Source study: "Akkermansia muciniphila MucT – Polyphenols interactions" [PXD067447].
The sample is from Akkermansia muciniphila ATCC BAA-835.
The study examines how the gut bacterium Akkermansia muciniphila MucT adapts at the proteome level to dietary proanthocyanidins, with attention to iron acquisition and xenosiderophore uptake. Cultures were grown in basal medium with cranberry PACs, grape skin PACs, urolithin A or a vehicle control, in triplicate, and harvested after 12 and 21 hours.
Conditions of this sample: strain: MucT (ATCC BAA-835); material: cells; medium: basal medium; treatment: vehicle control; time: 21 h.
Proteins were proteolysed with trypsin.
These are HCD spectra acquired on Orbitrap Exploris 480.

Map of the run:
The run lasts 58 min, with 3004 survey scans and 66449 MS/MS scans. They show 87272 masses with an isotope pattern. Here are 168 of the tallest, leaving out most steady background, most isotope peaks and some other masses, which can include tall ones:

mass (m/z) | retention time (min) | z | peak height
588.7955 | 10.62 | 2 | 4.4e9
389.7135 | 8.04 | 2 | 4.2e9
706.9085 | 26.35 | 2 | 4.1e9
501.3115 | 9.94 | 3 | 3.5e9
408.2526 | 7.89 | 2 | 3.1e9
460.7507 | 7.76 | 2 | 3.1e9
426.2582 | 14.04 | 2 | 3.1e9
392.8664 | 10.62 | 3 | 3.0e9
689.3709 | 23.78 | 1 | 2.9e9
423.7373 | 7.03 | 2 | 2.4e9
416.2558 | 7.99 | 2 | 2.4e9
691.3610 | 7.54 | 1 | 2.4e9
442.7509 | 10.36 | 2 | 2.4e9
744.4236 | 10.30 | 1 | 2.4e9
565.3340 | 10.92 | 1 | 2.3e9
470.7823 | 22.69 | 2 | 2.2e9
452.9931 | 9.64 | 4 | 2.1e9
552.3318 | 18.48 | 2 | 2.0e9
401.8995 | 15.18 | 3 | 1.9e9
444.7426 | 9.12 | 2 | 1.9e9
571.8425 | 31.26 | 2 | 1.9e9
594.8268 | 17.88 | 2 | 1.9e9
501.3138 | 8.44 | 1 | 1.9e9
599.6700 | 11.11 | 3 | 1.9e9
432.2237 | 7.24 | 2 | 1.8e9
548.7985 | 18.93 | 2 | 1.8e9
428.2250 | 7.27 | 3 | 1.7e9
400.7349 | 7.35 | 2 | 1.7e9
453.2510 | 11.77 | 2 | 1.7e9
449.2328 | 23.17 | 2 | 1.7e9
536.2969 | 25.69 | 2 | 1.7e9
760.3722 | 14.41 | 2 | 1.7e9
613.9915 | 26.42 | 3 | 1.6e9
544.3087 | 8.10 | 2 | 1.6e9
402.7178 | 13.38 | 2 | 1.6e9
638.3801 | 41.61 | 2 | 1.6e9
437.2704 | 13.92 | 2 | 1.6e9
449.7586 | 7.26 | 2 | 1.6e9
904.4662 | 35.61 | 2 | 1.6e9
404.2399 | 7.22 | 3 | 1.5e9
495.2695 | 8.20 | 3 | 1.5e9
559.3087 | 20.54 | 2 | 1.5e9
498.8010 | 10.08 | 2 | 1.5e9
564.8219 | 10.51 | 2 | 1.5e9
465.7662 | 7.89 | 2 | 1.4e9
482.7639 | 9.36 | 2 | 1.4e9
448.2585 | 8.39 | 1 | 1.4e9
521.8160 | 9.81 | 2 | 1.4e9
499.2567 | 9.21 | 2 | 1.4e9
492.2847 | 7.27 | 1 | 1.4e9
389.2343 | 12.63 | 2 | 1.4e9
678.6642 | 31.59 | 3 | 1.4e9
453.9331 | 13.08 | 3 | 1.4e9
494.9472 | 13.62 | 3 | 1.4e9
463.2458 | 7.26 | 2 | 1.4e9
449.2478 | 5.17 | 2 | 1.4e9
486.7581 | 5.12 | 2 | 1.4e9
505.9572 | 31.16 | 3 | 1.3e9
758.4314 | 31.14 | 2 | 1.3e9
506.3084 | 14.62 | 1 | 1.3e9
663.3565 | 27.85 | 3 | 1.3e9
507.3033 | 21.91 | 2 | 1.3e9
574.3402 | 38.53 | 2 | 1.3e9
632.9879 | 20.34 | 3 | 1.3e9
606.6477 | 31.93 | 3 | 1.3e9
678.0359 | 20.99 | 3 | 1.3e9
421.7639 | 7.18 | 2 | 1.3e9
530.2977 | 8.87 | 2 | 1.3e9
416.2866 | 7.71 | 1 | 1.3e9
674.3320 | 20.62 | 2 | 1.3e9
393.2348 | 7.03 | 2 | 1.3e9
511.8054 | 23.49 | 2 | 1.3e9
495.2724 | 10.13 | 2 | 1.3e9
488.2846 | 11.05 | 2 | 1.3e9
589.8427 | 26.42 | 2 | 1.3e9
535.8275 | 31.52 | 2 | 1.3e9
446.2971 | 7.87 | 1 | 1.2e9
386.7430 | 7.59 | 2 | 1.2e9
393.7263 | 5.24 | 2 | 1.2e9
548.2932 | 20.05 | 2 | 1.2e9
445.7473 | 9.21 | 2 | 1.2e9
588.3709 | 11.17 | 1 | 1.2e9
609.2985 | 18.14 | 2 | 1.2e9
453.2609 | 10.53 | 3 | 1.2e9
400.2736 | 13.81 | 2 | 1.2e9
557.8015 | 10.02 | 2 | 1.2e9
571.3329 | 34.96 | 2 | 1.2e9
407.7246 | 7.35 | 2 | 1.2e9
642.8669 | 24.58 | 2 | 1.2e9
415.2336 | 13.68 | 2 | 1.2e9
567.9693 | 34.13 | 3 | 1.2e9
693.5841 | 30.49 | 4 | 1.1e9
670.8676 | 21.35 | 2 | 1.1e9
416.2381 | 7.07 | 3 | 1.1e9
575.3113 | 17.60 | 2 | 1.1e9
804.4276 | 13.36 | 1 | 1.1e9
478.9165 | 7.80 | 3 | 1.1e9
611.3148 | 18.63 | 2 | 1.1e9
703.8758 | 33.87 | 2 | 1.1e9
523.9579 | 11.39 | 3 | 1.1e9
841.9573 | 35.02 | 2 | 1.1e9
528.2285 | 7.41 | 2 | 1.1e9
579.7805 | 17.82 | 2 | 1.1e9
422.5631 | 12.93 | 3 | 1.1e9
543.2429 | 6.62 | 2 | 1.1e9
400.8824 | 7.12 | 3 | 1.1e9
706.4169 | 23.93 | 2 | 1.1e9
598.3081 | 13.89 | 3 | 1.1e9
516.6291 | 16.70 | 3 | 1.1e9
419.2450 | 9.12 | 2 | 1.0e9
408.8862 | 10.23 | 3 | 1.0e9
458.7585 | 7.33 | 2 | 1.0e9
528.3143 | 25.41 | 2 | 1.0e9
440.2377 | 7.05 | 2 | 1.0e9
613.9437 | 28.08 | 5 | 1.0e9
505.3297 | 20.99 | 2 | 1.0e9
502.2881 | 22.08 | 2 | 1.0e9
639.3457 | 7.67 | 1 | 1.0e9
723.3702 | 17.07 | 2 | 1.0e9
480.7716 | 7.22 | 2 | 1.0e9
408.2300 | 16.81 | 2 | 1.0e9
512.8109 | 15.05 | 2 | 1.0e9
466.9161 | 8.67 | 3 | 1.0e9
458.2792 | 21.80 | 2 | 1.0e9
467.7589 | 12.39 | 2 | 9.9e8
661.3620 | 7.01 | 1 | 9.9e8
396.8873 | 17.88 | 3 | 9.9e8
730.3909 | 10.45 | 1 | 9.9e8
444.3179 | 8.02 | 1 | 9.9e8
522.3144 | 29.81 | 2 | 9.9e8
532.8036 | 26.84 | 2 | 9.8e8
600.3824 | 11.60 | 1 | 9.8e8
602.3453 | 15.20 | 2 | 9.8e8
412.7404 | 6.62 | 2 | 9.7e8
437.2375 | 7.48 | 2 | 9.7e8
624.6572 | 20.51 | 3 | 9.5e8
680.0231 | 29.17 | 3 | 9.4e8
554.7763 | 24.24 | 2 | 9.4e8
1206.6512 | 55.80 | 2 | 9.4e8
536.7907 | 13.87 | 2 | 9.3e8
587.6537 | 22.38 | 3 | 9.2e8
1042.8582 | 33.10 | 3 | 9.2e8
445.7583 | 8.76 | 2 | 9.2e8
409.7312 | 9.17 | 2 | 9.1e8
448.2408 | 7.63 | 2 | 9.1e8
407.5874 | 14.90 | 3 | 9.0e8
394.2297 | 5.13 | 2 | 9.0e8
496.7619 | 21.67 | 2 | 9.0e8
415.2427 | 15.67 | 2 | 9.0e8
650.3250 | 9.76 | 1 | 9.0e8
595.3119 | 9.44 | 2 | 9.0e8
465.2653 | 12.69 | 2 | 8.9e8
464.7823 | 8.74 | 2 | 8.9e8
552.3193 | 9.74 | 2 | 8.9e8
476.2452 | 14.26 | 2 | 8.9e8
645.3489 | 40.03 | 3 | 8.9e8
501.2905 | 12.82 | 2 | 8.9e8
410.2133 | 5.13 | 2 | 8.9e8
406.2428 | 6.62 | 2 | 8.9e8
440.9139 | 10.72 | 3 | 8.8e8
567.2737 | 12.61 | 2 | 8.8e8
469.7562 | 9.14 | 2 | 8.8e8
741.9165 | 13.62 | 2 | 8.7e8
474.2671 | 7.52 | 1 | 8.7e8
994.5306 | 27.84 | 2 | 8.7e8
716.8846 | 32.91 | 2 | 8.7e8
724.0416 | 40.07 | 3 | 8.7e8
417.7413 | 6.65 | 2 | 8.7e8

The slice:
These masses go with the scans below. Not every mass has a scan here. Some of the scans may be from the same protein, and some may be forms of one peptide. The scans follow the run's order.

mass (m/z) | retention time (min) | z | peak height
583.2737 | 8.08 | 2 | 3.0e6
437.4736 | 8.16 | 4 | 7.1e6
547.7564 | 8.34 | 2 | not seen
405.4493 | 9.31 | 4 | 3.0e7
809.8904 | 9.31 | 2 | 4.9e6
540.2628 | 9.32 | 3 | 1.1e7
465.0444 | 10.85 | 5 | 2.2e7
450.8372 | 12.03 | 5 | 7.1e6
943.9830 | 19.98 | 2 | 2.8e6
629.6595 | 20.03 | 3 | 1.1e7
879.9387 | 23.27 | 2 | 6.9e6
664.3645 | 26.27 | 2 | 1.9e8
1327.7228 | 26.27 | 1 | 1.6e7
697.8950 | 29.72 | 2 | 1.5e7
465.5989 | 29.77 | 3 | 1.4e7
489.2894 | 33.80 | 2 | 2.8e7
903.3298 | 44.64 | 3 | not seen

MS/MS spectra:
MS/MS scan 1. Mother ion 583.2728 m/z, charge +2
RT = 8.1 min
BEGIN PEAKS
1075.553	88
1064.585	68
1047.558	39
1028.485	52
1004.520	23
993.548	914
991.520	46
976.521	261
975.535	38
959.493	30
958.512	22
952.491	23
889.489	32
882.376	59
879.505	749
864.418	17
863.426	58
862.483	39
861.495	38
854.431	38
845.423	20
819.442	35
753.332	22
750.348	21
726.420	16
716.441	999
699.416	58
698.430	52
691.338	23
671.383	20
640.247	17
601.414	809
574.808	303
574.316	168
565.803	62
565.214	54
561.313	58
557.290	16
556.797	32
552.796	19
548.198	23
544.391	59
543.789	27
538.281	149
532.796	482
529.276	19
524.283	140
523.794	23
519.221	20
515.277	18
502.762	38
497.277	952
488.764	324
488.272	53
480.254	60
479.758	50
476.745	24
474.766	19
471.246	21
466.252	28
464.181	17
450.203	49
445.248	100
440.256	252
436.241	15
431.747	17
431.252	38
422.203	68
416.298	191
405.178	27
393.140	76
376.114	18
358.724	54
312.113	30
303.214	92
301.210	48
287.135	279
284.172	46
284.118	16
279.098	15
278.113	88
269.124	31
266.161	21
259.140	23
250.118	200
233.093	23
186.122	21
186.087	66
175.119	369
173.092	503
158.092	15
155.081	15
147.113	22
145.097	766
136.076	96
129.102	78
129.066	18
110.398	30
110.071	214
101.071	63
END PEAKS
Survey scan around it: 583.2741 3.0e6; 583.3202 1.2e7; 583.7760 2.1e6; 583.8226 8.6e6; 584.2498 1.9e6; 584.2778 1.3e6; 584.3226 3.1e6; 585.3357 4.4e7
Sequences that fit: {"HC[+71.0371]DVNIEHK": "30%"}
Annotated peaks: [(110.07, "imm. H"), (129.10, "y1-H2O"), (147.11, "y1"), (266.16, "y2-H2O"), (284.12, "a2"), (284.17, "y2"), (312.11, "b2"), (640.25, "b5"), (753.33, "b6"), (854.43, "y7"), (882.38, "b7"), (1028.49, "y8")]

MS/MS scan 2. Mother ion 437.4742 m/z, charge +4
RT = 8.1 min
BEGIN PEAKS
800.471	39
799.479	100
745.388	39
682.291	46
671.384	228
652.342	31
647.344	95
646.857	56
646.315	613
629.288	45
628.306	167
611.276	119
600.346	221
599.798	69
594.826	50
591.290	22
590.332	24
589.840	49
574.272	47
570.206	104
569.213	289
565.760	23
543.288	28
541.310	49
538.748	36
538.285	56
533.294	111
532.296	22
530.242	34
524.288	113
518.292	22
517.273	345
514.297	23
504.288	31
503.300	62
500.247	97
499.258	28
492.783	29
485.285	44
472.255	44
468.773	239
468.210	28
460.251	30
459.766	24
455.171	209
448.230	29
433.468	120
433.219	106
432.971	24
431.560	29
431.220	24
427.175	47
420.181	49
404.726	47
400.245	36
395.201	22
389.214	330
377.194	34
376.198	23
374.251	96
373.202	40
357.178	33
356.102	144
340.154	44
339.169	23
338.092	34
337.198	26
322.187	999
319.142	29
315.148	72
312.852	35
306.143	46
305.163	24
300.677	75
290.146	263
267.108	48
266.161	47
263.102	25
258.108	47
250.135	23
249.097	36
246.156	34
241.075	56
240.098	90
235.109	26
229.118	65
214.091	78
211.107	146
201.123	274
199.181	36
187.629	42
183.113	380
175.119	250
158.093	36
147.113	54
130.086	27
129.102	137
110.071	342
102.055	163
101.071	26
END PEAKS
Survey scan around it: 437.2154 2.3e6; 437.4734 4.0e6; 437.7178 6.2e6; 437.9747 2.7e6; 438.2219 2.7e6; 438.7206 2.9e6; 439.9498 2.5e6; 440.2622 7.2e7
Sequences that fit: {"HCDVNIEHKAPEARK": "99%"}
Annotated peaks: [(102.06, "imm. E"), (110.07, "imm. H"), (129.10, "y1-H2O"), (130.09, "y1-NH3"), (147.11, "y1"), (187.63, "y3 2+"), (241.08, "b2"), (300.68, "y5 2+"), (312.85, "y8 3+"), (337.20, "internal HKA"), (338.09, "b3-H2O"), (339.17, "internal NIE-H2O"), (356.10, "b3"), (357.18, "internal NIE"), (374.25, "y3"), (377.19, "internal EHK-H2O"), (395.20, "internal EHK"), (400.25, "y7 2+"), (427.18, "a4"), (432.97, "parent-H2O 4+"), (433.22, "parent-NH3 4+"), (433.47, "parent-NH3 4+ M+1"), (455.17, "b4"), (459.77, "y8-H2O 2+"), (468.77, "y8 2+"), (485.29, "y4-H2O"), (524.29, "y9-H2O 2+"), (530.24, "b9-NH3 2+"), (533.29, "y9 2+"), (538.75, "b9 2+"), (565.76, "b10-NH3 2+"), (569.21, "b5"), (574.27, "b10 2+"), (589.84, "y10 2+"), (600.35, "y5"), (646.86, "y11 2+"), (671.38, "y6"), (745.39, "y13-NH3 2+"), (799.48, "y7")]

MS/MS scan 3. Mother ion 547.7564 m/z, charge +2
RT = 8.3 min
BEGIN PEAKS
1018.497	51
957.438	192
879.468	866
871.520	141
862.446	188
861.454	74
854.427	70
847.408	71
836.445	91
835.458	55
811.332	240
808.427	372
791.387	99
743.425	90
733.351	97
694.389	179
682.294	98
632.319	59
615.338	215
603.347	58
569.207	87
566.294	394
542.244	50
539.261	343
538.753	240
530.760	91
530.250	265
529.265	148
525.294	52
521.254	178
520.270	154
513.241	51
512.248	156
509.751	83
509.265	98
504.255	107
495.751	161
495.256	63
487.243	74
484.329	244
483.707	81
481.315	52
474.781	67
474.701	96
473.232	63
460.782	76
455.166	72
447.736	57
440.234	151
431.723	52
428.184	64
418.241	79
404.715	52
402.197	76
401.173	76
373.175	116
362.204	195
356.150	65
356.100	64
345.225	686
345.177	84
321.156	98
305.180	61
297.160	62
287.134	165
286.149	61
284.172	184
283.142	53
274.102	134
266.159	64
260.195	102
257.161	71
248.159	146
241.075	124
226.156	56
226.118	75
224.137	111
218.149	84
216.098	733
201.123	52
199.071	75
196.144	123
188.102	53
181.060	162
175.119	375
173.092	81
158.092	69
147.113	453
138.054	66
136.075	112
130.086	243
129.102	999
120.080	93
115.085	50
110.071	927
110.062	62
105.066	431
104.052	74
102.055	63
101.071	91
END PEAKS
Against scan 2, this peptide measures about 652.37 Da lighter. Recurring here: that scan's b2, b3, b4, b5 and y1.
Sequences that fit: {"HCDVNIEHK": "99%"}
Annotated peaks: [(102.06, "imm. E"), (110.07, "imm. H"), (129.10, "y1-H2O"), (130.09, "y1-NH3"), (147.11, "y1"), (241.08, "b2"), (266.16, "y2-H2O"), (284.17, "y2"), (356.10, "b3"), (455.17, "b4"), (474.70, "b8 2+"), (509.27, "y4-NH3"), (538.75, "parent-H2O 2+"), (569.21, "b5"), (682.29, "b6"), (811.33, "b7"), (854.43, "y7"), (957.44, "y8")]

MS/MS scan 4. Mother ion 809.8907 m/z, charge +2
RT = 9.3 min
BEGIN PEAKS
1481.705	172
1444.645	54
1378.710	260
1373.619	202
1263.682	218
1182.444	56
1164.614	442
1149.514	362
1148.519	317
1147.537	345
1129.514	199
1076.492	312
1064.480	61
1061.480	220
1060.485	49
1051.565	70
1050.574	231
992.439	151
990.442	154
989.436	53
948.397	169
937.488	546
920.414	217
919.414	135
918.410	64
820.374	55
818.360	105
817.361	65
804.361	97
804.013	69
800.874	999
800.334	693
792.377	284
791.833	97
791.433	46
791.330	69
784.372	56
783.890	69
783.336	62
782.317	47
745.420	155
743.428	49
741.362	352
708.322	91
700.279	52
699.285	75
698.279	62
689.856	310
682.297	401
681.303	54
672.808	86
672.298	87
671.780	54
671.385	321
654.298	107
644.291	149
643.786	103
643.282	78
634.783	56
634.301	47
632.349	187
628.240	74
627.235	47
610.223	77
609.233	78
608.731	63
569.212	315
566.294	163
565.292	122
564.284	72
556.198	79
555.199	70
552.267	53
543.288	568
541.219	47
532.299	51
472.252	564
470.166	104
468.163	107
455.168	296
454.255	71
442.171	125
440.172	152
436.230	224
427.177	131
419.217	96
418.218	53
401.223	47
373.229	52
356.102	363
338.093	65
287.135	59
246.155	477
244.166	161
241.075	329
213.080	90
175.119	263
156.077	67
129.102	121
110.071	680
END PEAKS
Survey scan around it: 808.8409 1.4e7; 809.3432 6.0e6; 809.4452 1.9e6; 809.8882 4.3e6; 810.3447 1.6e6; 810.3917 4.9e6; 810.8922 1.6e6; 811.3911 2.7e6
Against scan 2, this peptide measures about 128.10 Da lighter. Shared peaks include that scan's b2, b3, b4 and b5. Moved by the same mass: that scan's y3 to 246.16 (y2 here), y5 to 472.25 (y4 here), y6 to 543.29 (y5 here), y7 to 671.39 (y6 here).
Sequences that fit: {"HCDVNIEHKAPEAR": "99%"}
Annotated peaks: [(110.07, "imm. H"), (175.12, "y1"), (213.08, "a2"), (241.08, "b2"), (246.16, "y2"), (338.09, "b3-H2O"), (356.10, "b3"), (427.18, "a4"), (455.17, "b4"), (472.25, "y4"), (541.22, "a5"), (543.29, "y5"), (569.21, "b5"), (632.35, "y11 2+"), (654.30, "a6"), (671.39, "y6"), (682.30, "b6"), (689.86, "y12 2+"), (741.36, "y13 2+"), (800.87, "parent-H2O 2+"), (937.49, "y8"), (948.40, "b8"), (1050.57, "y9"), (1076.49, "b9"), (1129.51, "b10-H2O"), (1147.54, "b10"), (1164.61, "y10"), (1263.68, "y11"), (1373.62, "b12"), (1378.71, "y12"), (1444.65, "b13"), (1481.71, "y13")]

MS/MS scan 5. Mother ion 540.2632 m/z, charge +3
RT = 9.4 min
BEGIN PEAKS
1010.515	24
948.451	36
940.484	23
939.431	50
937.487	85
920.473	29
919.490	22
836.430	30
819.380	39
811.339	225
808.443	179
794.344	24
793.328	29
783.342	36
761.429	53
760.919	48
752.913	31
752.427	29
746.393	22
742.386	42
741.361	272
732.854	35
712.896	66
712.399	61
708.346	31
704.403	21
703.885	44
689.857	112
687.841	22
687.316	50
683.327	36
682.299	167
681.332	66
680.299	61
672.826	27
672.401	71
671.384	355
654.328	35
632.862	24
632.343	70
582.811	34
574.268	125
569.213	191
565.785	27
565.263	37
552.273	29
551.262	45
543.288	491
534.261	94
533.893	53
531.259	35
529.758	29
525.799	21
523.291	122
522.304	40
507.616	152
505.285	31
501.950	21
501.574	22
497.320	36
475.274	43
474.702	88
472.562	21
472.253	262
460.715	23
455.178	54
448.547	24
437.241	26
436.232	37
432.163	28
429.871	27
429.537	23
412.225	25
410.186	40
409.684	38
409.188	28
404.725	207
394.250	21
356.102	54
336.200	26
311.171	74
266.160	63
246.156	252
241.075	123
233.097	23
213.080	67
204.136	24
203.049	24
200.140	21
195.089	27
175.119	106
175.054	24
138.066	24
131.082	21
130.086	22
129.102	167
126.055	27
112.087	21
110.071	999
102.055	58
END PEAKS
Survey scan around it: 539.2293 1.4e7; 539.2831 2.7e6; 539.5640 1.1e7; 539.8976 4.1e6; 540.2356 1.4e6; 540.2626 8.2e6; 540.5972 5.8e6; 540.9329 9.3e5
The same neutral mass as scan 4, in a different charge state and at about the same time. Recurring here: that scan's y2, y4, y5, y6, y8, y11 2+, y12 2+ and y13 2+.
Sequences that fit: {"HCDVNIEHKAPEAR": "99%"}
Annotated peaks: [(102.06, "imm. E"), (110.07, "imm. H"), (112.09, "imm. R-NH3"), (175.12, "y1"), (200.14, "internal KA"), (213.08, "a2"), (241.08, "b2"), (246.16, "y2"), (266.16, "internal HK"), (336.20, "y6 2+"), (356.10, "b3"), (404.73, "y7 2+"), (472.25, "y4"), (474.70, "b8 2+"), (534.26, "parent-H2O 3+"), (543.29, "y5"), (565.26, "b10-H2O 2+"), (569.21, "b5"), (574.27, "b10 2+"), (582.81, "y10 2+"), (632.34, "y11 2+"), (671.38, "y6"), (682.30, "b6"), (687.32, "b12 2+"), (689.86, "y12 2+"), (732.85, "y13-NH3 2+"), (741.36, "y13 2+"), (783.34, "a7"), (793.33, "b7-H2O"), (808.44, "y7"), (811.34, "b7"), (937.49, "y8")]

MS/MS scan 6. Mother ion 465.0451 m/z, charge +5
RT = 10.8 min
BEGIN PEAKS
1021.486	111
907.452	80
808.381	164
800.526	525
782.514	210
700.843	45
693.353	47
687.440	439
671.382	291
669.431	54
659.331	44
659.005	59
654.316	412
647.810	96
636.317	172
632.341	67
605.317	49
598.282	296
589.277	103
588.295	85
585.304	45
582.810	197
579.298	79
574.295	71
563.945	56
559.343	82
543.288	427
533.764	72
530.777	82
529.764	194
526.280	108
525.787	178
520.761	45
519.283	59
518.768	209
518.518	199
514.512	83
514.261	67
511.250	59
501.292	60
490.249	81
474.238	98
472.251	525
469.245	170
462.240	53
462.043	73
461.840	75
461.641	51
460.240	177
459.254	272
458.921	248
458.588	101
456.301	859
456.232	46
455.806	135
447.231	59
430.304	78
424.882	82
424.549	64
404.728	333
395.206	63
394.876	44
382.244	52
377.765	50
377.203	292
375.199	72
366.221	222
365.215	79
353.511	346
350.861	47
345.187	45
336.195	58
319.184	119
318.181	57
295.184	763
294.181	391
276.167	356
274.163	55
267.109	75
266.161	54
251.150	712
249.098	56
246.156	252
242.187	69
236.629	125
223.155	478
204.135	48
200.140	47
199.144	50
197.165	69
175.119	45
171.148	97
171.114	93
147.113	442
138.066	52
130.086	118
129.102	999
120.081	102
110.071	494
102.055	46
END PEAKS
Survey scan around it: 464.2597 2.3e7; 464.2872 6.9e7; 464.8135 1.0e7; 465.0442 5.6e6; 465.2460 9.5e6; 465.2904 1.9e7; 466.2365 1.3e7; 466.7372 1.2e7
Relative to scan 5, the neutral mass is about 702.42 Da heavier. The peaks in common include that scan's y2, y4, y5, y6, y6 2+, y7 2+, y10 2+ and y11 2+.
Sequences that fit: {"HLPGVKHC[+71.0371]DVNIEHKAPEAR": "65%"}
Annotated peaks: [(102.06, "imm. E"), (110.07, "imm. H"), (175.12, "y1"), (223.16, "a2"), (236.63, "y4 2+"), (246.16, "y2"), (251.15, "b2"), (336.20, "y6 2+"), (350.86, "y9 3+"), (353.51, "b9 3+"), (375.20, "y3"), (382.24, "internal PGVK"), (395.21, "internal EHK"), (404.73, "y7 2+"), (424.55, "b11 3+"), (424.88, "b11 3+ M+1"), (460.24, "y12 3+"), (461.64, "parent-NH3 5+"), (461.84, "parent-NH3 5+ M+1"), (462.04, "parent-NH3 5+ M+2"), (462.24, "b12 3+"), (469.25, "y8 2+"), (472.25, "y4"), (520.76, "b9-H2O 2+"), (525.79, "y9 2+"), (529.76, "b9 2+"), (543.29, "y5"), (563.95, "y14 3+"), (574.30, "y10-NH3 2+"), (579.30, "b10 2+"), (582.81, "y10 2+"), (632.34, "y11 2+"), (636.32, "b11 2+"), (671.38, "y6"), (693.35, "internal PGVKHC[+71.0371]")]

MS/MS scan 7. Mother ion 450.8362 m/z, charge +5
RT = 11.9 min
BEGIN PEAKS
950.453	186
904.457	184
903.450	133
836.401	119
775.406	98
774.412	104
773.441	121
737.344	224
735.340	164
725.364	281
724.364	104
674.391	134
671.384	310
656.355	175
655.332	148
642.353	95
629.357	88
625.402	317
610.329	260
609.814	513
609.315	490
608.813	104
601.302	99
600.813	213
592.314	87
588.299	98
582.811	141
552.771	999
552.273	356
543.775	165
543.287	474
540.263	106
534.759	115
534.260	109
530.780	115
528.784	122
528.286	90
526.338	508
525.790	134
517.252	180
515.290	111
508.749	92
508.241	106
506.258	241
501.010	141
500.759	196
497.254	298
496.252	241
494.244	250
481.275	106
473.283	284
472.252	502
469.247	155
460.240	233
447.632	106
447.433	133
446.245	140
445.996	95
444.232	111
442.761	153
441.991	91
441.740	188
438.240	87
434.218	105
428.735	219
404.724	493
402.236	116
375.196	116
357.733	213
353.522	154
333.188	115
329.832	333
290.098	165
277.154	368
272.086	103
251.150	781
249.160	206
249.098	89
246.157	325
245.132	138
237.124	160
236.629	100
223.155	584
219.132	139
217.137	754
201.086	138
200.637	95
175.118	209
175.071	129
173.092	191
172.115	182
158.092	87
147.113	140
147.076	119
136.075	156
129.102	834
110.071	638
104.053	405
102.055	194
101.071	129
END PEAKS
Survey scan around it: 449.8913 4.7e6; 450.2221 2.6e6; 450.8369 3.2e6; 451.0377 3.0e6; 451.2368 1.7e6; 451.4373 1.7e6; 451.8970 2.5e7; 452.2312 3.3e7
Compared with scan 5, this peptide measures about 631.38 Da heavier. The peaks in common include that scan's y1, y2, y4, y5, y6, y7 2+ and y10 2+.
Sequences that fit: {"HLPGVKHCDVNIEHKAPEAR": "99%"}
Annotated peaks: [(102.06, "imm. E"), (110.07, "imm. H"), (158.09, "y1-NH3"), (175.12, "y1"), (223.16, "a2"), (236.63, "y4 2+"), (246.16, "y2"), (251.15, "b2"), (329.83, "b9 3+"), (375.20, "y3"), (404.72, "y7 2+"), (447.43, "parent-NH3 5+"), (447.63, "parent-NH3 5+ M+1"), (460.24, "y12 3+"), (469.25, "y8 2+"), (472.25, "y4"), (494.24, "b9 2+"), (525.79, "y9 2+"), (540.26, "y14 3+"), (543.29, "y5"), (543.78, "b10 2+"), (582.81, "y10 2+"), (671.38, "y6")]
Another precursor seems to contribute: SSDLYTGR, 2+, precursor 449.72. Ions: b2 175.07, b3 290.10, y3 333.19, y4 496.25, y6 724.36

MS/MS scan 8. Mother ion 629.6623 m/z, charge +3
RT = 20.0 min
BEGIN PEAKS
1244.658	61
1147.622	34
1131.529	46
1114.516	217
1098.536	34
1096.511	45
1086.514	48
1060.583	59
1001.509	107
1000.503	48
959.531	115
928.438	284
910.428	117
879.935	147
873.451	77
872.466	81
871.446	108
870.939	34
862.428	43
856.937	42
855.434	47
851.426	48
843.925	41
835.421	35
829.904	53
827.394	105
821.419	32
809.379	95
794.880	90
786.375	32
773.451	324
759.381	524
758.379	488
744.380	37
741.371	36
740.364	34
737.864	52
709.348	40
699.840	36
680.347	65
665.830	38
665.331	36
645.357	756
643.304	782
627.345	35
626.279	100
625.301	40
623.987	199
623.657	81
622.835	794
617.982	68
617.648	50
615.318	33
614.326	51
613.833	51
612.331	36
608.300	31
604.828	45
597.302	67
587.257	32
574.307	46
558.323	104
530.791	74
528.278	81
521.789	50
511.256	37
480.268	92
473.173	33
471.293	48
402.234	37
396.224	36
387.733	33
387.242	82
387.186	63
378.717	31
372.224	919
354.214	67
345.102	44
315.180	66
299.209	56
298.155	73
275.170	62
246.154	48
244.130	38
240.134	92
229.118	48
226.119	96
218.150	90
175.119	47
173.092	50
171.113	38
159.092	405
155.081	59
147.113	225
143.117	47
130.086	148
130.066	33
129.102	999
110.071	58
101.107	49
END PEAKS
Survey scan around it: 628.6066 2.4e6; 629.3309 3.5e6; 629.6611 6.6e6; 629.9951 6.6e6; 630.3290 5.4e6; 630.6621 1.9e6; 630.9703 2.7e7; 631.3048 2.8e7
Sequences that fit: {"KGINDDPSTWKSSVPGAK": "99%"}
Annotated peaks: [(101.11, "a1"), (129.10, "y1-H2O"), (130.09, "y1-NH3"), (143.12, "internal GI-CO"), (147.11, "y1"), (155.08, "internal PG"), (159.09, "imm. W"), (171.11, "internal GI"), (218.15, "y2"), (226.12, "internal PGA"), (275.17, "y3"), (299.21, "b3"), (315.18, "internal WK"), (345.10, "internal NDD"), (354.21, "y4-H2O"), (372.22, "y4"), (378.72, "y8-NH3 2+"), (396.22, "b4-NH3"), (402.23, "internal KSSV"), (471.29, "y5"), (480.27, "y9 2+"), (511.26, "b5-NH3"), (521.79, "y10-H2O 2+"), (528.28, "b5"), (530.79, "y10 2+"), (558.32, "y6"), (574.31, "y11 2+"), (613.83, "y12-H2O 2+"), (614.33, "y12-NH3 2+"), (622.84, "y12 2+"), (623.66, "parent-H2O 3+"), (623.99, "parent-NH3 3+"), (625.30, "b6-H2O"), (626.28, "b6-NH3"), (627.35, "y7-H2O"), (643.30, "b6"), (645.36, "y7"), (665.33, "b12 2+"), (665.83, "b12 2+ M+1"), (680.35, "y13 2+"), (699.84, "b13-H2O 2+"), (737.86, "y14 2+"), (740.36, "b7"), (758.38, "b14 2+"), (773.45, "y8"), (786.38, "y15-NH3 2+"), (794.88, "y15 2+"), (809.38, "b8-H2O"), (827.39, "b8"), (835.42, "b16 2+"), (851.43, "y16 2+"), (862.43, "b17-NH3 2+"), (870.94, "b17 2+"), (879.94, "y17 2+"), (910.43, "b9-H2O"), (928.44, "b9"), (959.53, "y9"), (1060.58, "y10"), (1086.51, "a10"), (1096.51, "b10-H2O"), (1114.52, "b10"), (1147.62, "y11"), (1244.66, "y12")]

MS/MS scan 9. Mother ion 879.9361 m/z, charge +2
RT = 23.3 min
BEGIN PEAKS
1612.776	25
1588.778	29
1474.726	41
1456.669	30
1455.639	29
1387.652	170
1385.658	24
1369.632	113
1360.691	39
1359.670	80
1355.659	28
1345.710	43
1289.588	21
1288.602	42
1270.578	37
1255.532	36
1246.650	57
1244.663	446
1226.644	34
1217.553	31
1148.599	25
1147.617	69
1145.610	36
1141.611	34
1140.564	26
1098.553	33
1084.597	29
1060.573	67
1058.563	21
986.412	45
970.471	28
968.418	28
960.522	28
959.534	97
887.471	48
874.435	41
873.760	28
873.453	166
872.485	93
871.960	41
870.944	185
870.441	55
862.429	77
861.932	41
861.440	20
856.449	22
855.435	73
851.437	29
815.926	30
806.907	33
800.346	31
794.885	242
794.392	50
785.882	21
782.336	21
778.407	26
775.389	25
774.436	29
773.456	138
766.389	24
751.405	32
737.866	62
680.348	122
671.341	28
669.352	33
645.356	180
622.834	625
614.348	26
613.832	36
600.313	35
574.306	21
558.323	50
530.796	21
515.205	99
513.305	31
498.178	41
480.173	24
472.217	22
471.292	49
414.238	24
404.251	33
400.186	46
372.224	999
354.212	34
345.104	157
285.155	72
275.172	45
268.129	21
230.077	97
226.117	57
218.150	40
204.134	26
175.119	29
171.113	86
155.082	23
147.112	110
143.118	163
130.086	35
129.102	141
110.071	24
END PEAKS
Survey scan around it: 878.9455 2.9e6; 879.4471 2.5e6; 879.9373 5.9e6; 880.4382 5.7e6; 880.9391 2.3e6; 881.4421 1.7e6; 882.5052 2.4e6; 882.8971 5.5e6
Compared with scan 8, this peptide measures about 128.11 Da lighter. The peaks in common include scan 8's y11, y11 2+, y12, y12 2+, y13 2+, y14 2+, y15 2+ and y16 2+. Moved by the same mass: scan 8's b6 to 515.21 (b5 here), b9 to 800.35 (b8 here), b10 to 986.41 (b9 here).
Sequences that fit: {"GINDDPSTWKSSVPGAK": "99%"}
Annotated peaks: [(129.10, "y1-H2O"), (130.09, "y1-NH3"), (143.12, "a2"), (147.11, "y1"), (155.08, "internal PG"), (171.11, "b2"), (218.15, "y2"), (226.12, "internal PGA"), (230.08, "internal ND"), (268.13, "b3-NH3"), (275.17, "y3"), (285.16, "b3"), (345.10, "internal NDD"), (354.21, "y4-H2O"), (372.22, "y4"), (400.19, "b4"), (471.29, "y5"), (472.22, "internal PSTW"), (498.18, "b5-NH3"), (515.21, "b5"), (530.80, "y10 2+"), (558.32, "y6"), (574.31, "y11 2+"), (600.31, "internal PSTWK"), (613.83, "y12-H2O 2+"), (622.83, "y12 2+"), (645.36, "y7"), (671.34, "y13-H2O 2+"), (680.35, "y13 2+"), (737.87, "y14 2+"), (773.46, "y8"), (782.34, "b8-H2O"), (785.88, "y15-H2O 2+"), (794.89, "y15 2+"), (800.35, "b8"), (851.44, "y16 2+"), (870.94, "parent-H2O 2+"), (959.53, "y9"), (968.42, "b9-H2O"), (986.41, "b9"), (1060.57, "y10"), (1147.62, "y11"), (1226.64, "y12-H2O"), (1244.66, "y12"), (1270.58, "b12-H2O"), (1288.60, "b12"), (1359.67, "y13"), (1369.63, "b13-H2O"), (1387.65, "b13"), (1474.73, "y14"), (1588.78, "y15"), (1612.78, "b16")]

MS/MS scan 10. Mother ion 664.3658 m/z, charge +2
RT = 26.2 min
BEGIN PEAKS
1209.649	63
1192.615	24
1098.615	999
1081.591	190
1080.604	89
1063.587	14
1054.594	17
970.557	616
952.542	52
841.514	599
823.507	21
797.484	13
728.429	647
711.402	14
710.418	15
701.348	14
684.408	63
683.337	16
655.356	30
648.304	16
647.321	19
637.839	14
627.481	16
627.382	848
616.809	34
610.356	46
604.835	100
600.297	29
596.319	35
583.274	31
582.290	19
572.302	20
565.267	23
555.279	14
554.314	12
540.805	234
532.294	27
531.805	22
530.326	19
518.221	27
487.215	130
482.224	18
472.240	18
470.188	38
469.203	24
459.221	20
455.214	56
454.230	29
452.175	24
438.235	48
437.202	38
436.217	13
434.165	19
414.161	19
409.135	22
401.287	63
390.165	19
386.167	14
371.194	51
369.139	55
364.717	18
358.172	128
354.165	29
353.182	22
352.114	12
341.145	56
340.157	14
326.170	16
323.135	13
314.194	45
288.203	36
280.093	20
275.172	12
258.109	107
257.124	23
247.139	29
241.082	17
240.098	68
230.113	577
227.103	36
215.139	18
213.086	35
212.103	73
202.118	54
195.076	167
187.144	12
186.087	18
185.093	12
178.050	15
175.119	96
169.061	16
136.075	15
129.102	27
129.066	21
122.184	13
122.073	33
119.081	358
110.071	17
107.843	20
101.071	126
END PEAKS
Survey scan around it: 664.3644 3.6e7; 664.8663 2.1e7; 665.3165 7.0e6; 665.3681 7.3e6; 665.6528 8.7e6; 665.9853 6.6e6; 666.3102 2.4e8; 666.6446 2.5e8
Sequences that fit: {"TQQELTPELIR": "99%"}
Annotated peaks: [(101.07, "imm. Q"), (175.12, "y1"), (187.14, "internal LT-CO"), (202.12, "a2"), (212.10, "b2-H2O"), (213.09, "b2-NH3"), (215.14, "internal LT"), (227.10, "internal PE"), (230.11, "b2"), (240.10, "internal QE-H2O"), (257.12, "internal QQ"), (258.11, "internal QE"), (288.20, "y2"), (314.19, "y5 2+"), (340.16, "b3-H2O"), (341.15, "b3-NH3"), (353.18, "internal QEL-H2O"), (358.17, "b3"), (364.72, "y6 2+"), (371.19, "internal QEL"), (386.17, "internal QQE"), (401.29, "y3"), (459.22, "a4"), (469.20, "b4-H2O"), (470.19, "b4-NH3"), (472.24, "internal QELT"), (487.22, "b4"), (530.33, "y4"), (540.81, "y9-H2O 2+"), (572.30, "a5"), (582.29, "b5-H2O"), (583.27, "b5-NH3"), (600.30, "b5"), (604.84, "y10-H2O 2+"), (610.36, "y5-NH3"), (627.38, "y5"), (655.36, "parent-H2O 2+"), (683.34, "b6-H2O"), (701.35, "b6"), (710.42, "y6-H2O"), (711.40, "y6-NH3"), (728.43, "y6"), (823.51, "y7-H2O"), (841.51, "y7"), (952.54, "y8-H2O"), (970.56, "y8"), (1080.60, "y9-H2O"), (1081.59, "y9-NH3"), (1098.62, "y9"), (1209.65, "y10-NH3")]

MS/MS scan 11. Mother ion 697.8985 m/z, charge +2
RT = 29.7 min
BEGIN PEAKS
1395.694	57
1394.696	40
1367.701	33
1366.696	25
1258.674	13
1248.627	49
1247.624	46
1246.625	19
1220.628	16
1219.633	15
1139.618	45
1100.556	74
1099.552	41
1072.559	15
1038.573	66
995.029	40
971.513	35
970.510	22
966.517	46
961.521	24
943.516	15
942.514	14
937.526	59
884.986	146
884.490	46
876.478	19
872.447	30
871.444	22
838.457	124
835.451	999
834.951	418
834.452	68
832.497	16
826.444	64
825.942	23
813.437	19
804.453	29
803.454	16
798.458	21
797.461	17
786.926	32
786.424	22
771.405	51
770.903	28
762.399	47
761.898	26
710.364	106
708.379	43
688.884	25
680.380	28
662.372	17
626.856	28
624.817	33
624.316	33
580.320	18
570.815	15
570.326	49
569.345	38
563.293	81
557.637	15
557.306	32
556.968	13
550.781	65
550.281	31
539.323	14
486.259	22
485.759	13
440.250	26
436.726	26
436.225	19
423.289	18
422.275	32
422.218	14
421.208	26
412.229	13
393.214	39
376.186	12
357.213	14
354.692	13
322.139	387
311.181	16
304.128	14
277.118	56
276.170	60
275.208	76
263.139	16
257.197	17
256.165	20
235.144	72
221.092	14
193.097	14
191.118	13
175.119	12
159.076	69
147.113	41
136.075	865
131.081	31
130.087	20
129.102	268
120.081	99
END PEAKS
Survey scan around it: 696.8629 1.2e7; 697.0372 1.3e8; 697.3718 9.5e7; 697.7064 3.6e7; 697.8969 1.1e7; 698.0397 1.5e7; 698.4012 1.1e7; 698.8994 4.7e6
Sequences that fit: {"AALTTVKFPGFSR": "90%"}
Annotated peaks: [(120.08, "imm. F"), (175.12, "y1"), (256.17, "b3"), (357.21, "b4"), (440.25, "b5-H2O"), (539.32, "b6-H2O"), (563.29, "y5"), (626.86, "y11 2+"), (662.37, "y12 2+"), (688.88, "parent-H2O 2+"), (710.36, "y6"), (832.50, "b8"), (838.46, "y7"), (937.53, "y8"), (1038.57, "y9"), (1139.62, "y10")]
Another precursor seems to contribute: TGYVPGRTPAQYVEFFKK, 3+, precursor 696.70. Ions: y1 147.11, b2 159.08, y2 275.21, b3 322.14, b4 421.21, y3 422.28, y4 569.35

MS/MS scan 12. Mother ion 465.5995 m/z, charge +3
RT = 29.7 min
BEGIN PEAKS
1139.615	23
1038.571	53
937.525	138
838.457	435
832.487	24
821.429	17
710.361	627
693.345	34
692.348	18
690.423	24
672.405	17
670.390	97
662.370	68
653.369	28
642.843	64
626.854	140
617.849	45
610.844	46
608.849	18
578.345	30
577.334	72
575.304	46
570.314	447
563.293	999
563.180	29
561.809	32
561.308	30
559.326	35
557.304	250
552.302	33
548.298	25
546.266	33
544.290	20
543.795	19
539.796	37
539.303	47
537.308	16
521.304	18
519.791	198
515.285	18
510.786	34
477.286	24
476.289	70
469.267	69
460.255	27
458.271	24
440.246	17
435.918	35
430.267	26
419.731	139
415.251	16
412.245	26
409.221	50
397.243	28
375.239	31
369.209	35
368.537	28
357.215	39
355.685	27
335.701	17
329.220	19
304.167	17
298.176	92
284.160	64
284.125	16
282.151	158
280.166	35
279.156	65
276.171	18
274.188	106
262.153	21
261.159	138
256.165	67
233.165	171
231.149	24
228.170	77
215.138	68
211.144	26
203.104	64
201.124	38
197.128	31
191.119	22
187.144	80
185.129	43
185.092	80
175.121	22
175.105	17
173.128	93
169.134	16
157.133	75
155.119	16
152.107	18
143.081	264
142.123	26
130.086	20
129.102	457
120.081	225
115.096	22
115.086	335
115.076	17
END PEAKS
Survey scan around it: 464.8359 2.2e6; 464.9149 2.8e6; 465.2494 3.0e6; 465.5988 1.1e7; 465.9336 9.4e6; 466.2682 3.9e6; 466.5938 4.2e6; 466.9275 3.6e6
Same neutral mass as scan 11, at another charge and at about the same time. The peaks in common include scan 11's y5, y6, y7, y8, y9, y10, y11 2+ and y12 2+.
Sequences that fit: {"AALTTVKFPGFSR": "99%"}
Annotated peaks: [(115.09, "a2"), (120.08, "imm. F"), (143.08, "b2"), (157.13, "internal AL-CO"), (173.13, "internal TV-CO"), (175.12, "y1"), (185.09, "internal TT-H2O"), (185.13, "internal AL"), (187.14, "internal LT-CO"), (197.13, "internal LT-H2O"), (201.12, "internal TV"), (203.10, "internal TT"), (215.14, "internal LT"), (228.17, "a3"), (256.17, "b3"), (262.15, "y2"), (276.17, "internal KF"), (282.15, "y5 2+"), (329.22, "a4"), (355.69, "y6 2+"), (357.22, "b4"), (375.24, "internal VKF"), (409.22, "y3"), (419.73, "y7 2+"), (430.27, "internal TTVK"), (440.25, "b5-H2O"), (460.26, "y8-H2O 2+"), (469.27, "y8 2+"), (476.29, "internal TVKF"), (510.79, "y9-H2O 2+"), (519.79, "y9 2+"), (546.27, "y5-NH3"), (561.31, "y10-H2O 2+"), (561.81, "y10-H2O 2+ M+1"), (563.29, "y5"), (570.31, "y10 2+"), (610.84, "b12 2+"), (617.85, "y11-H2O 2+"), (626.85, "y11 2+"), (653.37, "y12-H2O 2+"), (662.37, "y12 2+"), (692.35, "y6-H2O"), (710.36, "y6"), (821.43, "y7-NH3"), (832.49, "b8"), (838.46, "y7"), (937.53, "y8"), (1038.57, "y9"), (1139.62, "y10")]

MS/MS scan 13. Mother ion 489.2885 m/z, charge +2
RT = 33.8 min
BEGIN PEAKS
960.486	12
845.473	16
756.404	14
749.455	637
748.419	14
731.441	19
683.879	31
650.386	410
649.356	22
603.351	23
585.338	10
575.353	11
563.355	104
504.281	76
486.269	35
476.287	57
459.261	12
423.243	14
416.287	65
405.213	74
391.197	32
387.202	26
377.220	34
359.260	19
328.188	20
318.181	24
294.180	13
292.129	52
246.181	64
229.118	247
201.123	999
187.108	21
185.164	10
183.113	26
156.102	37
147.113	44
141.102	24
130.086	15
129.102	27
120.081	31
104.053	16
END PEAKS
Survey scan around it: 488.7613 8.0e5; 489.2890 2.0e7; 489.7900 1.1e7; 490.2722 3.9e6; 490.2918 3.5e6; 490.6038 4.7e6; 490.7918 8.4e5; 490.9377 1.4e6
Sequences that fit: {"DIVSFGLVK": "99%"}
Annotated peaks: [(120.08, "imm. F"), (129.10, "y1-H2O"), (130.09, "y1-NH3"), (147.11, "y1"), (187.11, "internal VS"), (201.12, "a2"), (229.12, "b2"), (246.18, "y2"), (292.13, "internal SFG"), (318.18, "internal FGL"), (328.19, "b3"), (391.20, "internal VSFG"), (405.21, "internal SFGL"), (416.29, "y4"), (563.36, "y5"), (650.39, "y6"), (731.44, "y7-H2O"), (749.46, "y7")]

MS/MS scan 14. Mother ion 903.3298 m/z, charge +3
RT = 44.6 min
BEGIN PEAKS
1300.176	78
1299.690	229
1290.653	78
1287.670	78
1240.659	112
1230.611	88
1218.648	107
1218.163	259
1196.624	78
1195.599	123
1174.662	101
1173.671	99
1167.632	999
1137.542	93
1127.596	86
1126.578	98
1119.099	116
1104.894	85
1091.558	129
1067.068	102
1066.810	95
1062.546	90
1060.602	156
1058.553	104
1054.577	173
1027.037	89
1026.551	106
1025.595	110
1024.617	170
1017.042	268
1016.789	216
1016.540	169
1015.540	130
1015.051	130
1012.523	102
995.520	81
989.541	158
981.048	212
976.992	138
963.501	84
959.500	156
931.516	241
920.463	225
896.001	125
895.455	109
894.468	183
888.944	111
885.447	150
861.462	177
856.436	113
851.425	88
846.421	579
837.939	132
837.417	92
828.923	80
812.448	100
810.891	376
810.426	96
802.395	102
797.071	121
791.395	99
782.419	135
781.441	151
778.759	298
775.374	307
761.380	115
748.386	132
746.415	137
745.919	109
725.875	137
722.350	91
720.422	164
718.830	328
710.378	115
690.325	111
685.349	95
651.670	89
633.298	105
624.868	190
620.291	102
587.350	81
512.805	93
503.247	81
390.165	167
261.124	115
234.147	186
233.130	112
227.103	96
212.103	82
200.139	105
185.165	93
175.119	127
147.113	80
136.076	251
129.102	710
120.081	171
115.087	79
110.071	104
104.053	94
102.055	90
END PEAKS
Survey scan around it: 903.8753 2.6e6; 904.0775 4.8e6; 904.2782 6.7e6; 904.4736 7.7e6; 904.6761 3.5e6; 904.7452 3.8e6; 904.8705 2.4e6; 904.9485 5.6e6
Sequences that fit: unidentified

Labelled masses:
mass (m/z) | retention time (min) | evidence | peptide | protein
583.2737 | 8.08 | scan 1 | HC[+71.0371]DVNIEHK (only a guess) | Iron-sulfur cluster carrier protein (B2UP76), if the peptide is right
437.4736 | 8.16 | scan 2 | HCDVNIEHKAPEARK | Iron-sulfur cluster carrier protein (B2UP76)
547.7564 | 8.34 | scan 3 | HCDVNIEHK | Iron-sulfur cluster carrier protein (B2UP76)
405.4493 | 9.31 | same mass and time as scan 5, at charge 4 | HCDVNIEHKAPEAR | Iron-sulfur cluster carrier protein (B2UP76)
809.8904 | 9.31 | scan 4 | HCDVNIEHKAPEAR | Iron-sulfur cluster carrier protein (B2UP76)
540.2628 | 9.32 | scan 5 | HCDVNIEHKAPEAR | Iron-sulfur cluster carrier protein (B2UP76)
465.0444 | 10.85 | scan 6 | HLPGVKHC[+71.0371]DVNIEHKAPEAR (uncertain) | Iron-sulfur cluster carrier protein (B2UP76), if the peptide is right
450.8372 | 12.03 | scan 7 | HLPGVKHCDVNIEHKAPEAR | Iron-sulfur cluster carrier protein (B2UP76)
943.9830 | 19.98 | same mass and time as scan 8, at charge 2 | KGINDDPSTWKSSVPGAK | Iron-sulfur cluster carrier protein (B2UP76)
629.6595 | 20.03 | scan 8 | KGINDDPSTWKSSVPGAK | Iron-sulfur cluster carrier protein (B2UP76)
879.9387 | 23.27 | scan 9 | GINDDPSTWKSSVPGAK | Iron-sulfur cluster carrier protein (B2UP76)
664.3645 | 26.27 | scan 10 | TQQELTPELIR | Iron-sulfur cluster carrier protein (B2UP76)
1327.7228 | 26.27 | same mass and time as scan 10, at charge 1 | TQQELTPELIR | Iron-sulfur cluster carrier protein (B2UP76)
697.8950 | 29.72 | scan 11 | AALTTVKFPGFSR | Iron-sulfur cluster carrier protein (B2UP76)
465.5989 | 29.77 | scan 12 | AALTTVKFPGFSR | Iron-sulfur cluster carrier protein (B2UP76)
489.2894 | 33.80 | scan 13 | DIVSFGLVK | Iron-sulfur cluster carrier protein (B2UP76)
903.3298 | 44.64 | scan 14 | unknown | -

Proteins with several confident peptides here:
- Scans 2, 3, 4, 5, 7, 8, 9, 10, 11, 12 and 13: 9 peptides of Iron-sulfur cluster carrier protein (Amuc_2037, B2UP76). These scans cover residues 3-35 and 72-109 of its 358 residues. Scans 1 and 6 may belong here too.